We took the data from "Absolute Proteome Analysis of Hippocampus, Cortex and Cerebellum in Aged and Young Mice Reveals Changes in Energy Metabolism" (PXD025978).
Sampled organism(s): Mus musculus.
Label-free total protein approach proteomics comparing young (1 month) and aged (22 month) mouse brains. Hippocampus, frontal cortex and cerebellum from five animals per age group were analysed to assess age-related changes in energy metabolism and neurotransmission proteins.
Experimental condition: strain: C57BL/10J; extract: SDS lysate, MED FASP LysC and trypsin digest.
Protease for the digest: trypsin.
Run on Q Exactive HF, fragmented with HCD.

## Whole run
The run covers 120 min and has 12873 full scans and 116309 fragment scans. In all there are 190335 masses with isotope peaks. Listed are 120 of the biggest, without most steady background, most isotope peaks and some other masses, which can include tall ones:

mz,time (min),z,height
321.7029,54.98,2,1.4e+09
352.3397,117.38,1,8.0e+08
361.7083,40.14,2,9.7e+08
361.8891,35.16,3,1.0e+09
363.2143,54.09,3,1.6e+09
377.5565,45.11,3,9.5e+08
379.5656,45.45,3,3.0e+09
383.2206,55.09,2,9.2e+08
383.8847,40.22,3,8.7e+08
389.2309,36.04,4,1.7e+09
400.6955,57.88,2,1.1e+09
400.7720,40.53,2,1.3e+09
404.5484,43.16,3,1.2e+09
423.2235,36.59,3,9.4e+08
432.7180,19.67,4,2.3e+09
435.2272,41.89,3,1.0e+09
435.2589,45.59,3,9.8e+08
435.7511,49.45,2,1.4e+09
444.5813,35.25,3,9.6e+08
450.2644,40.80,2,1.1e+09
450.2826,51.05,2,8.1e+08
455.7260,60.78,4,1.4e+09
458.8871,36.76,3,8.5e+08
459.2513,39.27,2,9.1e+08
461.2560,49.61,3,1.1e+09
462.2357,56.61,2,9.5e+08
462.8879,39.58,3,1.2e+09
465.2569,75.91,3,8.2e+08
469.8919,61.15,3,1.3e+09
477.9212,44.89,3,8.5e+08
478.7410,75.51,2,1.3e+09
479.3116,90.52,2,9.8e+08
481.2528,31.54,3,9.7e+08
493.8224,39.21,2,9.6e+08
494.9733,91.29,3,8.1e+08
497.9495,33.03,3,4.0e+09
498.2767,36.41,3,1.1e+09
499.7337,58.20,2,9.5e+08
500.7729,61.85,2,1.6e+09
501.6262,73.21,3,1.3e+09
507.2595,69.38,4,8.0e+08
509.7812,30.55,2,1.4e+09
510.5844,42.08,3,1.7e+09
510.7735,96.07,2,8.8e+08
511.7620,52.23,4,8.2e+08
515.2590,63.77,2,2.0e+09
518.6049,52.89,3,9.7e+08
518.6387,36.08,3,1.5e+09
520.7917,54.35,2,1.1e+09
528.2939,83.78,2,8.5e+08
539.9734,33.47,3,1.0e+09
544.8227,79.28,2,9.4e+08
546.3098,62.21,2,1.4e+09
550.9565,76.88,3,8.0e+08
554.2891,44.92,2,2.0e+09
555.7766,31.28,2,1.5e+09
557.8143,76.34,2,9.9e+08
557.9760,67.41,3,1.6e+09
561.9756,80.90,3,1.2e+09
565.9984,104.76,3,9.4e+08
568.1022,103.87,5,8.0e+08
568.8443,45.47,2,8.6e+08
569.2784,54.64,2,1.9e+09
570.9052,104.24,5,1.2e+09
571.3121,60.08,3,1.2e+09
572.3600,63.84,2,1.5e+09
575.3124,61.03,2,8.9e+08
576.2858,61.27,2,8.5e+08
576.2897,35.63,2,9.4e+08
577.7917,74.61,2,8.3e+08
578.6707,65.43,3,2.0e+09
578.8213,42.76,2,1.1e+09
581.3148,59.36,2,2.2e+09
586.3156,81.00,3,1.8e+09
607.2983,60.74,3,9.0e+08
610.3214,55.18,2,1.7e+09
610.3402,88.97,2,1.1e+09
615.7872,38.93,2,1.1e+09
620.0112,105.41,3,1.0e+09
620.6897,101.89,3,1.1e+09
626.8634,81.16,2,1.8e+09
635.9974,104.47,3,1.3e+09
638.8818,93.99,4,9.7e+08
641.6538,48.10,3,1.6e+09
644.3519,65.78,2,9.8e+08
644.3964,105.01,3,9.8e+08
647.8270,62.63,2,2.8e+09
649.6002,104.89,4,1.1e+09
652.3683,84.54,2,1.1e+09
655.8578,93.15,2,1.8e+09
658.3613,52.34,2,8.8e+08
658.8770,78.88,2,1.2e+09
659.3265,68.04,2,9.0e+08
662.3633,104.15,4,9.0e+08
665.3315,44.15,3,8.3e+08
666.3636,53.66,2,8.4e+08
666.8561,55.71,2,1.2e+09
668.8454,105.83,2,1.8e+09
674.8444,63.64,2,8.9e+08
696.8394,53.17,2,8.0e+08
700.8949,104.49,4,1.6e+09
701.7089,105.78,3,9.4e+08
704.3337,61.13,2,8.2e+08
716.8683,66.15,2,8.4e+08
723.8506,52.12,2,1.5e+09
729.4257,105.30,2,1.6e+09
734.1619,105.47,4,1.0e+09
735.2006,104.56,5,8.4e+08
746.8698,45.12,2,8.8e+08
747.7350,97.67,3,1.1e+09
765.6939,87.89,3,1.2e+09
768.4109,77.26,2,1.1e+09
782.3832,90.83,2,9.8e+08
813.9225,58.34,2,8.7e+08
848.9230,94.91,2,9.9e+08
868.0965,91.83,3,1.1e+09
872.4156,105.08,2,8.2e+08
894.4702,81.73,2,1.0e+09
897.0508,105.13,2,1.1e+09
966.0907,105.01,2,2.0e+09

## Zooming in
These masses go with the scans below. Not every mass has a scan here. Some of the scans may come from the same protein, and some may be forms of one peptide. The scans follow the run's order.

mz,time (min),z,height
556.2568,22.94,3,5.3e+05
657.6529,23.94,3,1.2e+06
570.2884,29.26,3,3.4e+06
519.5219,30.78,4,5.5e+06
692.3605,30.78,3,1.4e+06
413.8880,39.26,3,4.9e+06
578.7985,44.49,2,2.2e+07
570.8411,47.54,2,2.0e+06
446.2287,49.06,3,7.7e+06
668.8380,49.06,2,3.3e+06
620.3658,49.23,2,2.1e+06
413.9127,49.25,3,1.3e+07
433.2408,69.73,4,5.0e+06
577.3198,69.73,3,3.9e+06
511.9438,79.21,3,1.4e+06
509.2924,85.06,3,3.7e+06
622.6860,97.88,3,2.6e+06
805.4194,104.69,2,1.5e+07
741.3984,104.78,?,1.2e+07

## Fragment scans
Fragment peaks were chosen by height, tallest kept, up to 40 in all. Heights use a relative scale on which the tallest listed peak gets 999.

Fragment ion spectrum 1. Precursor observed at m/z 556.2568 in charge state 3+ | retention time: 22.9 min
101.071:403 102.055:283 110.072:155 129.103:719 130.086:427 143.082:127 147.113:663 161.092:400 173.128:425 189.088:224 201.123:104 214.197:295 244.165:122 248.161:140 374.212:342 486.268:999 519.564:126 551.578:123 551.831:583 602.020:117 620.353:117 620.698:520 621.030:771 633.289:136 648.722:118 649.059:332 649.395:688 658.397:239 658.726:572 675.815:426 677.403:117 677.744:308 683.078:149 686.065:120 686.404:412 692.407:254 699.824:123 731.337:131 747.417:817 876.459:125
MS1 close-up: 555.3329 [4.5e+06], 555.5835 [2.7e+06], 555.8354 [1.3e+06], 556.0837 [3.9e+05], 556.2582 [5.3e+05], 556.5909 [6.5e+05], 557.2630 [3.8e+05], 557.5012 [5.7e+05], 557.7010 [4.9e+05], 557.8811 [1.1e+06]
Peptide: TSQSEEEEPPRSYK
How sure: fairly confident, 90%
Runners-up: none found
Source protein: [F-actin]-monooxygenase MICAL3 (Mical3, Q8CJ19)
Labelled peaks:
m/z 147.113: y1
m/z 747.417: y6
m/z 374.212: y6(2+)
m/z 876.459: y7
m/z 675.815: y11(2+)
m/z 189.088: b2
m/z 129.103: y1-H2O
m/z 130.086: y1-NH3
m/z 731.337: y12-NH3(2+)
m/z 161.092: a2
m/z 101.071: immonium Q
m/z 102.055: immonium E

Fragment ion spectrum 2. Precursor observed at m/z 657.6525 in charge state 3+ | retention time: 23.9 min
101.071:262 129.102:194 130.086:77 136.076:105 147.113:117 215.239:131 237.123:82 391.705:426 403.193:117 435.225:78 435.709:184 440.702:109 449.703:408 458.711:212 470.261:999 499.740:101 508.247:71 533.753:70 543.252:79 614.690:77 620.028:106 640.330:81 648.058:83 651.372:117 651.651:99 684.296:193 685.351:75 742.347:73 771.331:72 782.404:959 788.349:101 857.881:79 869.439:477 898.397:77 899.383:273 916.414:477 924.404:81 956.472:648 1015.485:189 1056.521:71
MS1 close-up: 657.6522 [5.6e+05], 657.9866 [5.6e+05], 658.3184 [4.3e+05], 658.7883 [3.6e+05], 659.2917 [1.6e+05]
Peptide: QEERGTSQVSSPSQPPEK
How sure: confident, 99%
Runners-up: none found
Source protein: [F-actin]-monooxygenase MICAL3 (Mical3, Q8CJ19)
Labelled peaks:
m/z 147.113: y1
m/z 470.261: y4
m/z 685.351: y6
m/z 782.404: y7
m/z 391.705: y7(2+)
m/z 869.439: y8
m/z 435.225: y8(2+)
m/z 956.472: y9
m/z 543.252: b4
m/z 788.349: b7
m/z 916.414: b8
m/z 458.711: b8(2+)
m/z 1015.485: b9
m/z 508.247: b9(2+)
m/z 129.102: y1-H2O
m/z 130.086: y1-NH3
m/z 684.296: b6-NH3
m/z 771.331: b7-NH3
m/z 898.397: b8-H2O
m/z 899.383: b8-NH3
m/z 449.703: b8-H2O(2+)
m/z 499.740: b9-NH3(2+)
m/z 742.347: b14-H2O(2+)
m/z 101.071: a1
m/z 651.651: precursor-H2O(3+)

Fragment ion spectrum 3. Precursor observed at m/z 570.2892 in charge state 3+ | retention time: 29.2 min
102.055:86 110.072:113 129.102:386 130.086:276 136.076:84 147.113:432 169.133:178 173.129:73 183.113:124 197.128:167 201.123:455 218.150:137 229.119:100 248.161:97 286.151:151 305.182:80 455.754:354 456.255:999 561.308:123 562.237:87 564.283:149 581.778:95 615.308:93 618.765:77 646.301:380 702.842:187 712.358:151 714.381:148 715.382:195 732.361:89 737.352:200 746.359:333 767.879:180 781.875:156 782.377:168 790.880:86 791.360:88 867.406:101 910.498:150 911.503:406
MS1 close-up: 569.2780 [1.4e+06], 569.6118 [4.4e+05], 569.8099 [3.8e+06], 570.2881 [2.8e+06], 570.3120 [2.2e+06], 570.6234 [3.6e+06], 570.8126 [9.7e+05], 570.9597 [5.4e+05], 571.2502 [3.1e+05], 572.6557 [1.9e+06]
Peptide: REPRTYTEEELSAK
How sure: fairly confident, 90%
Runners-up: none found
Source protein: [F-actin]-monooxygenase MICAL3 (Mical3, Q8CJ19)
Labelled peaks:
m/z 147.113: y1
m/z 218.150: y2
m/z 305.182: y3
m/z 712.358: y12(2+)
m/z 286.151: b2
m/z 581.778: b9(2+)
m/z 646.301: b10(2+)
m/z 702.842: b11(2+)
m/z 746.359: b12(2+)
m/z 781.875: b13(2+)
m/z 129.102: y1-H2O
m/z 130.086: y1-NH3
m/z 201.123: y2-NH3
m/z 767.879: y13-H2O(2+)
m/z 737.352: b12-H2O(2+)
m/z 564.283: precursor-H2O(3+)
m/z 102.055: immonium E
m/z 136.076: immonium Y
m/z 782.377: b13(2+) iso1

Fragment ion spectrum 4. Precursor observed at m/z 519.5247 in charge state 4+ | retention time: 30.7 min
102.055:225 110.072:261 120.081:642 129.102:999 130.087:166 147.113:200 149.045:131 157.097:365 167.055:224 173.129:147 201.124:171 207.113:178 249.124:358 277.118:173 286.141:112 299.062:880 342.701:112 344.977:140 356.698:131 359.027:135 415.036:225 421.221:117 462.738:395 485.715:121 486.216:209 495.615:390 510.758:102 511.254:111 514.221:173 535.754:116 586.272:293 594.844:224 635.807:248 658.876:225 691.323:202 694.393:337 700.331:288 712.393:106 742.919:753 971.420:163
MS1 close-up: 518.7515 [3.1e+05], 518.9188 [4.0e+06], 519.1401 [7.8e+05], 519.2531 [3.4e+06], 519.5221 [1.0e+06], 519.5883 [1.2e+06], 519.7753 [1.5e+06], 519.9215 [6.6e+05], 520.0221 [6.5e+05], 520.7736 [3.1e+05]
Peptide: FEENAPAQSTGVRRQGSIK
How sure: fairly confident, 90%
Runners-up: none found
Source protein: [F-actin]-monooxygenase MICAL3 (Mical3, Q8CJ19)
Labelled peaks:
m/z 147.113: y1
m/z 594.844: y11(2+)
m/z 658.876: y12(2+)
m/z 694.393: y13(2+)
m/z 742.919: y14(2+)
m/z 495.615: y14(3+)
m/z 277.118: b2
m/z 129.102: y1-H2O
m/z 130.087: y1-NH3
m/z 249.124: a2
m/z 102.055: immonium E
m/z 120.081: immonium F

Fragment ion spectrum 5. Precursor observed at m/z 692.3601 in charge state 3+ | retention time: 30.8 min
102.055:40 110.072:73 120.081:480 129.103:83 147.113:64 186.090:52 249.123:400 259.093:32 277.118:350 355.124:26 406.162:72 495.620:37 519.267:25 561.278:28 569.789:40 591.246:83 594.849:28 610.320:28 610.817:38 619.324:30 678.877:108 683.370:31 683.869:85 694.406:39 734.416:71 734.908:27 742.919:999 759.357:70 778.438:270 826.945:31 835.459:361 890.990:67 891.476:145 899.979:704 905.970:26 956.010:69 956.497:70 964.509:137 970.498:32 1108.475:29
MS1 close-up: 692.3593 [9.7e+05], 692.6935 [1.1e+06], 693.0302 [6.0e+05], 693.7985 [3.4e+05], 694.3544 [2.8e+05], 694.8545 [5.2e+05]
Same neutral mass as scan 4, in a different charge state and at about the same time. Shared peaks include scan 4's b2, y1, y11(2+) and y14(2+).
Peptide: FEENAPAQSTGVRRQGSIK
How sure: fairly confident, 90%
Runners-up: none found
Source protein: [F-actin]-monooxygenase MICAL3 (Mical3, Q8CJ19)
Labelled peaks:
m/z 147.113: y1
m/z 594.849: y11(2+)
m/z 742.919: y14(2+)
m/z 778.438: y15(2+)
m/z 835.459: y16(2+)
m/z 899.979: y17(2+)
m/z 964.509: y18(2+)
m/z 277.118: b2
m/z 406.162: b3
m/z 591.246: b5
m/z 129.103: y1-H2O
m/z 734.416: y14-NH3(2+)
m/z 826.945: y16-NH3(2+)
m/z 891.476: y17-NH3(2+)
m/z 249.123: a2
m/z 186.090: int NA
m/z 259.093: int EE
m/z 102.055: immonium E
m/z 120.081: immonium F

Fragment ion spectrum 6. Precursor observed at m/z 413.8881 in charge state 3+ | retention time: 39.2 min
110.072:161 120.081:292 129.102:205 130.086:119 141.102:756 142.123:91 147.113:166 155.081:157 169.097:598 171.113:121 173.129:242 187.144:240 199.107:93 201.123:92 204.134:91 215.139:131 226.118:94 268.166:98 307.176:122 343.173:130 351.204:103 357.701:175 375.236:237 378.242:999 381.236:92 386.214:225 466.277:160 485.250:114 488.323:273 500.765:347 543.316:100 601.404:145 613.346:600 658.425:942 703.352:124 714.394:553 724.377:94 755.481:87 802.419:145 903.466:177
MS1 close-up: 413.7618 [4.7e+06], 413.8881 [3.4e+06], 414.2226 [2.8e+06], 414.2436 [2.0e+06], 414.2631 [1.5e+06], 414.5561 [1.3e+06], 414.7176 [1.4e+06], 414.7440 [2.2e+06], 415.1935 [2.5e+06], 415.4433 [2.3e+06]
Peptide: APAPTVNTHFGK
How sure: confident, 99%
Runners-up: none found
Source protein: Neuroligin-3 (Nlgn3, Q8BYM5)
Labelled peaks:
m/z 147.113: y1
m/z 204.134: y2
m/z 351.204: y3
m/z 703.352: y6
m/z 802.419: y7
m/z 903.466: y8
m/z 500.765: y9(2+)
m/z 169.097: b2
m/z 129.102: y1-H2O
m/z 130.086: y1-NH3
m/z 343.173: y6-H2O(2+)
m/z 141.102: a2
m/z 110.072: immonium H
m/z 120.081: immonium F

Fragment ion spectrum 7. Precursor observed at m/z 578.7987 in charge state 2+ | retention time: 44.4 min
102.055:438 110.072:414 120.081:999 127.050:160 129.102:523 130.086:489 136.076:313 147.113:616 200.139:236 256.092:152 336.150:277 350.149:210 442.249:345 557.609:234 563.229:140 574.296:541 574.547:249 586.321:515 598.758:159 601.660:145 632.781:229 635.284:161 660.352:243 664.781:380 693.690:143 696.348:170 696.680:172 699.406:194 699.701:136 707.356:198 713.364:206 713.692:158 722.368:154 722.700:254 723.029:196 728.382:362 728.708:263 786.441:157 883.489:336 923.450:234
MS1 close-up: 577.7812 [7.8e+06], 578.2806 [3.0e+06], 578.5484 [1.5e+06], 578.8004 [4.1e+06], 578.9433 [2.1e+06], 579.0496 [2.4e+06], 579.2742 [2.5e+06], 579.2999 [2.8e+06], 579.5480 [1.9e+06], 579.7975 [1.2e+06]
Peptide: GSEPSLPSPASK
How sure: confident, 99%
Runners-up: none found
Source protein: [F-actin]-monooxygenase MICAL3 (Mical3, Q8CJ19)
Labelled peaks:
m/z 147.113: y1
m/z 586.321: y6
m/z 699.406: y7
m/z 786.441: y8
m/z 883.489: y9
m/z 442.249: y9(2+)
m/z 923.450: b10
m/z 129.102: y1-H2O
m/z 130.086: y1-NH3
m/z 127.050: b2-H2O
m/z 256.092: b3-H2O
m/z 102.055: immonium E

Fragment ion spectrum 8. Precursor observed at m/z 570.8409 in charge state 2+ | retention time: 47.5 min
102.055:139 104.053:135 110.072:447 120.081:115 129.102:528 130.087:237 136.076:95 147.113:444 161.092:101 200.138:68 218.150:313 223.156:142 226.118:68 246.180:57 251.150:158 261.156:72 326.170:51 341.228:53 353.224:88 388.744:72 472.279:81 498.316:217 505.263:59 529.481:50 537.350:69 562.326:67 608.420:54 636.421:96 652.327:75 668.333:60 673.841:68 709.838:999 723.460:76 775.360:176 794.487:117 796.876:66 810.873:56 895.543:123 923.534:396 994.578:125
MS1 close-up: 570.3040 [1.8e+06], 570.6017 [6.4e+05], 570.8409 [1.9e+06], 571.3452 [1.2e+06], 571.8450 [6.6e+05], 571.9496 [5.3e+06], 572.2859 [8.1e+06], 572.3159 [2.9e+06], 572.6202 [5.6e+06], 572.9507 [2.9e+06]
Peptide: RGLPLVSAEAK
How sure: confident, 99%
Runners-up: none found
Source protein: [F-actin]-monooxygenase MICAL3 (Mical3, Q8CJ19)
Labelled peaks:
m/z 147.113: y1
m/z 218.150: y2
m/z 505.263: y5
m/z 537.350: b5
m/z 636.421: b6
m/z 723.460: b7
m/z 794.487: b8
m/z 923.534: b9
m/z 994.578: b10
m/z 129.102: y1-H2O
m/z 130.087: y1-NH3
m/z 200.138: y2-H2O
m/z 353.224: b7-H2O(2+)
m/z 388.744: b8-H2O(2+)
m/z 895.543: a9
m/z 562.326: precursor-NH3(2+)
m/z 102.055: immonium E

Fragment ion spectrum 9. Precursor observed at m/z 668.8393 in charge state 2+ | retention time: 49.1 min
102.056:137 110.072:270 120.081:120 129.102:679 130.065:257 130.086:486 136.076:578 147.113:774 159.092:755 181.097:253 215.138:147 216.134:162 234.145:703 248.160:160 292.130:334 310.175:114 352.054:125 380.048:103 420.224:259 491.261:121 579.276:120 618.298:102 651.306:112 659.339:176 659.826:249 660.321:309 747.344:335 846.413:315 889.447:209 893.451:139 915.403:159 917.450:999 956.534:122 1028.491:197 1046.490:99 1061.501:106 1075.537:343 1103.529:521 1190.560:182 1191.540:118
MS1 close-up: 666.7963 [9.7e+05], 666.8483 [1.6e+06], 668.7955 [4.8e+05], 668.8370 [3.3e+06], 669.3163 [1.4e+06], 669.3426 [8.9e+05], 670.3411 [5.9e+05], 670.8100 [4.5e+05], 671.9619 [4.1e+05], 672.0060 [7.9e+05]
Peptide: ANRFEEVAWSK
How sure: confident, 99%
Runners-up: none found
Source protein: Neuroligin-3 (Nlgn3, Q8BYM5)
Labelled peaks:
m/z 147.113: y1
m/z 234.145: y2
m/z 420.224: y3
m/z 491.261: y4
m/z 618.298: b5
m/z 747.344: b6
m/z 846.413: b7
m/z 917.450: b8
m/z 1103.529: b9
m/z 1190.560: b10
m/z 129.102: y1-H2O
m/z 130.086: y1-NH3
m/z 216.134: y2-H2O
m/z 1075.537: a9
m/z 659.826: precursor-H2O(2+)
m/z 660.321: precursor-NH3(2+)
m/z 102.056: immonium E
m/z 120.081: immonium F
m/z 159.092: immonium W

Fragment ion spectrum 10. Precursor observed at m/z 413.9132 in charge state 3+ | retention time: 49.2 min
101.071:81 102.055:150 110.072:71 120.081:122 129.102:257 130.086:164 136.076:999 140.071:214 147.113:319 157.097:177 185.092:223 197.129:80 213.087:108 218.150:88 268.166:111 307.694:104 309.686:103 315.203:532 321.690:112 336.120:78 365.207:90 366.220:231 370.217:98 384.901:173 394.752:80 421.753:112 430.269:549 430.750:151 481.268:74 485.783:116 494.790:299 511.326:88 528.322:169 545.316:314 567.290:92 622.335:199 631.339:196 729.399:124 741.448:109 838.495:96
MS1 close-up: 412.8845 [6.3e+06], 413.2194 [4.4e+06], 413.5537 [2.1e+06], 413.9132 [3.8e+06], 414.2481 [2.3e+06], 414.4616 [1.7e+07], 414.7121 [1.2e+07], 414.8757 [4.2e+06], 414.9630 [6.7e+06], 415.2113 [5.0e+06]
Peptide: SPIRFQPVPAK
How sure: confident, 99%
Runners-up: none found
Source protein: [F-actin]-monooxygenase MICAL3 (Mical3, Q8CJ19)
Labelled peaks:
m/z 147.113: y1
m/z 218.150: y2
m/z 315.203: y3
m/z 511.326: y5
m/z 528.322: y9(2+)
m/z 384.901: y10(3+)
m/z 185.092: b2
m/z 729.399: b6
m/z 365.207: b6(2+)
m/z 129.102: y1-H2O
m/z 130.086: y1-NH3
m/z 157.097: a2
m/z 268.166: int VPA
m/z 545.316: int IRFQ
m/z 101.071: immonium Q
m/z 120.081: immonium F

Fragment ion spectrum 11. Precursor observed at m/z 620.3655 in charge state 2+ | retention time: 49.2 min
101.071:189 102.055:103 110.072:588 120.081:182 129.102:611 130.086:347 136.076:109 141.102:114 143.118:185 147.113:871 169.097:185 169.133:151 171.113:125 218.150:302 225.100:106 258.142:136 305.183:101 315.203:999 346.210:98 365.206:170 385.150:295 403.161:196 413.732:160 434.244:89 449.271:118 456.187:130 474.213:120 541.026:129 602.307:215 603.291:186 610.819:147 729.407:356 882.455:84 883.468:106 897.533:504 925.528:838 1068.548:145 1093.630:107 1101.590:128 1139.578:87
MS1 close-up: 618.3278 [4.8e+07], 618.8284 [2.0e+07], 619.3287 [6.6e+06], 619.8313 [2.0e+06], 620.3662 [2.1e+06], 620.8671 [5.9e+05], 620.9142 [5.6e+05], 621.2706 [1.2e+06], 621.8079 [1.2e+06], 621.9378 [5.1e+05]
Same neutral mass as scan 10, in a different charge state and at about the same time. Recurring here: that scan's b6, b6(2+), y1, y2 and y3.
Peptide: SPIRFQPVPAK
How sure: confident, 99%
Runners-up: none found
Source protein: [F-actin]-monooxygenase MICAL3 (Mical3, Q8CJ19)
Labelled peaks:
m/z 147.113: y1
m/z 218.150: y2
m/z 315.203: y3
m/z 729.407: b6
m/z 365.206: b6(2+)
m/z 413.732: b7(2+)
m/z 925.528: b8
m/z 129.102: y1-H2O
m/z 130.086: y1-NH3
m/z 897.533: a8
m/z 141.102: int PA-CO
m/z 169.097: int PA
m/z 101.071: immonium Q
m/z 120.081: immonium F

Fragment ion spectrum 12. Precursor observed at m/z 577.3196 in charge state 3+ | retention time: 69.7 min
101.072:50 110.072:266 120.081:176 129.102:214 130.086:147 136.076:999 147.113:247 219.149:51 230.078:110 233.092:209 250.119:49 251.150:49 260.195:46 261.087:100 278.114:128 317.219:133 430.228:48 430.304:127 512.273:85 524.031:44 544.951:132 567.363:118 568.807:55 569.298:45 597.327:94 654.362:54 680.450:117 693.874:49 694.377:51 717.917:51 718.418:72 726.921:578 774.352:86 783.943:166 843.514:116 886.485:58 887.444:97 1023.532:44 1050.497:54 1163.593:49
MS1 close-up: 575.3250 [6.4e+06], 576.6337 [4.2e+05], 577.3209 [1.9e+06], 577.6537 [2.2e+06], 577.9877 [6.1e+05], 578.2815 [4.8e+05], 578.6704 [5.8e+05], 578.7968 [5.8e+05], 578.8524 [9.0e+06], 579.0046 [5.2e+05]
Peptide: YNPRDQLYLHIGLK
How sure: confident, 99%
Runners-up: none found
Source protein: Neuroligin-3 (Nlgn3, Q8BYM5)
Labelled peaks:
m/z 147.113: y1
m/z 260.195: y2
m/z 317.219: y3
m/z 430.304: y4
m/z 567.363: y5
m/z 680.450: y6
m/z 843.514: y7
m/z 726.921: y12(2+)
m/z 783.943: y13(2+)
m/z 278.114: b2
m/z 774.352: b6
m/z 887.444: b7
m/z 1050.497: b8
m/z 1163.593: b9
m/z 129.102: y1-H2O
m/z 130.086: y1-NH3
m/z 717.917: y12-H2O(2+)
m/z 718.418: y12-NH3(2+)
m/z 261.087: b2-NH3
m/z 250.119: a2
m/z 251.150: int LH
m/z 101.072: immonium Q
m/z 110.072: immonium H
m/z 136.076: immonium Y

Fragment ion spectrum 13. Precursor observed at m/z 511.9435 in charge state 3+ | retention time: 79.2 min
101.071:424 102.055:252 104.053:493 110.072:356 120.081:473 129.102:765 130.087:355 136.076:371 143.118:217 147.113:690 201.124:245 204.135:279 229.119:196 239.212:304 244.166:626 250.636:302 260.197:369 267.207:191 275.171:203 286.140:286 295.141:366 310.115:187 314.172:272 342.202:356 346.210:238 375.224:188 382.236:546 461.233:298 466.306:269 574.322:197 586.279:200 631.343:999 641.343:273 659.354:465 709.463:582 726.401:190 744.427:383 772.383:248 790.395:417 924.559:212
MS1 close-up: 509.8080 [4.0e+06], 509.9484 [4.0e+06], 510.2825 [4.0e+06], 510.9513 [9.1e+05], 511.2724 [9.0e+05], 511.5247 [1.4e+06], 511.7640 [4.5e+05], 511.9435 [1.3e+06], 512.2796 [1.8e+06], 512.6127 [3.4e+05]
Peptide: EM[+15.9949]RILMLGLDAAGK
How sure: confident, 99%
Runners-up: none found
Source protein: ADP-ribosylation factor 6 (Arf6, P62331)
Labelled peaks:
m/z 147.113: y1
m/z 204.135: y2
m/z 275.171: y3
m/z 346.210: y4
m/z 461.233: y5
m/z 574.322: y6
m/z 631.343: y7
m/z 744.427: y8
m/z 659.354: b5
m/z 790.395: b6
m/z 129.102: y1-H2O
m/z 130.087: y1-NH3
m/z 641.343: b5-H2O
m/z 726.401: b6-CH4SO
m/z 772.383: b6-H2O
m/z 102.055: a1
m/z 201.124: int LD-CO
m/z 229.119: int LD
m/z 286.140: int GLD
m/z 104.053: immonium M

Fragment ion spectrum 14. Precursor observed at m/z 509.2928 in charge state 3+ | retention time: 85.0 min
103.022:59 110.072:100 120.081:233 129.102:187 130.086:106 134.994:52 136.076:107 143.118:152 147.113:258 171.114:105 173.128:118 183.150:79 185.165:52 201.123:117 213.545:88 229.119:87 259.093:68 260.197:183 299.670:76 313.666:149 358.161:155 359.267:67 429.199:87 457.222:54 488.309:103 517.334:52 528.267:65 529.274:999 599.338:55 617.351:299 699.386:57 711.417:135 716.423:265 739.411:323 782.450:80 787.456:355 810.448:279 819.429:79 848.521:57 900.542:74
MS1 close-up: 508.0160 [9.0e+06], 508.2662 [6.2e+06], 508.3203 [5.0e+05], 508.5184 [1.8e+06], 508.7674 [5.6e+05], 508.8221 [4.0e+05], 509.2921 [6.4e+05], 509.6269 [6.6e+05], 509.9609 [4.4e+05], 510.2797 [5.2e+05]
Peptide: DRLSGPLAVEEVLK
How sure: confident, 99%
Runners-up: none found
Source protein: [F-actin]-monooxygenase MICAL3 (Mical3, Q8CJ19)
Labelled peaks:
m/z 147.113: y1
m/z 260.197: y2
m/z 359.267: y3
m/z 488.309: y4
m/z 617.351: y5
m/z 716.423: y6
m/z 787.456: y7
m/z 900.542: y8
m/z 529.274: b5
m/z 313.666: b6(2+)
m/z 739.411: b7
m/z 810.448: b8
m/z 129.102: y1-H2O
m/z 130.086: y1-NH3
m/z 599.338: y5-H2O
m/z 711.417: a7
m/z 782.450: a8
m/z 143.118: int AV-CO
m/z 171.114: int AV
m/z 173.128: int LS-CO
m/z 201.123: int LS
m/z 229.119: int VE
m/z 259.093: int EE
m/z 358.161: int VEE
m/z 429.199: int AVEE

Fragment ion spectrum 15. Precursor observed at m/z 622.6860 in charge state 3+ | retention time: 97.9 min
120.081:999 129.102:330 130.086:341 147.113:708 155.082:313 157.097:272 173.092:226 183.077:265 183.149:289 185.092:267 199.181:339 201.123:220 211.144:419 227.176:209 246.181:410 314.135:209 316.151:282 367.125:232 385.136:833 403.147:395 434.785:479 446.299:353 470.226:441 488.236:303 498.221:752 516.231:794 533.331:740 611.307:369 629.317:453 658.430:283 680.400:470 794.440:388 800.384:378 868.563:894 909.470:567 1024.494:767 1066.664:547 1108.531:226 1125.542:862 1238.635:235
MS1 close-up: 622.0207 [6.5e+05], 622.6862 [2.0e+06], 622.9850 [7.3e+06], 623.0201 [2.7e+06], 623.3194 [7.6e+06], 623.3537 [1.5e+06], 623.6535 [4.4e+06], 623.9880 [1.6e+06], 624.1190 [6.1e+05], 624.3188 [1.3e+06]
Peptide: SPEEPLFPTPLLLREK
How sure: fairly confident, 90%
Runners-up: none found
Source protein: [F-actin]-monooxygenase MICAL3 (Mical3, Q8CJ19)
Labelled peaks:
m/z 147.113: y1
m/z 658.430: y5
m/z 868.563: y7
m/z 434.785: y7(2+)
m/z 1066.664: y9
m/z 185.092: b2
m/z 314.135: b3
m/z 800.384: b7
m/z 129.102: y1-H2O
m/z 130.086: y1-NH3
m/z 157.097: a2
m/z 120.081: immonium F

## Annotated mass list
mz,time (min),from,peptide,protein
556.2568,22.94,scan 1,TSQSEEEEPPRSYK,Mical3
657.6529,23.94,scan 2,QEERGTSQVSSPSQPPEK,Mical3
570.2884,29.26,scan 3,REPRTYTEEELSAK,Mical3
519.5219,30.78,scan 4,FEENAPAQSTGVRRQGSIK,Mical3
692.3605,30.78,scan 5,FEENAPAQSTGVRRQGSIK,Mical3
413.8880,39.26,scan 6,APAPTVNTHFGK,Nlgn3
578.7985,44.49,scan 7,GSEPSLPSPASK,Mical3
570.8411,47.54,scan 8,RGLPLVSAEAK,Mical3
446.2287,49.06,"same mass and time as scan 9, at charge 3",ANRFEEVAWSK,Nlgn3
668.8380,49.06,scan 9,ANRFEEVAWSK,Nlgn3
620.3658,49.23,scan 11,SPIRFQPVPAK,Mical3
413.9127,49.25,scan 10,SPIRFQPVPAK,Mical3
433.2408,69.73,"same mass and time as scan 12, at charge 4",YNPRDQLYLHIGLK,Nlgn3
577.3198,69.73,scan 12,YNPRDQLYLHIGLK,Nlgn3
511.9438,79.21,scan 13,EM[+15.9949]RILMLGLDAAGK,Arf6
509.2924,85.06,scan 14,DRLSGPLAVEEVLK,Mical3
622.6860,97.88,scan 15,SPEEPLFPTPLLLREK,Mical3
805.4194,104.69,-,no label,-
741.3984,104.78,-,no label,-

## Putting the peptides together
- Scans 1, 2, 3, 4, 5, 7, 8, 10, 11, 14 and 15: 9 peptides of [F-actin]-monooxygenase MICAL3 (Mical3, Q8CJ19). These scans cover residues 684-697, 733-751, 1144-1161, 1187-1202, 1276-1286, 1304-1317, 1346-1357, 1576-1586 and 1805-1818 of its 1993 residues.
- Scans 6, 9 and 12: 3 peptides of Neuroligin-3 (Nlgn3, Q8BYM5). These scans cover residues 36-47 and 562-586 of its 825 residues.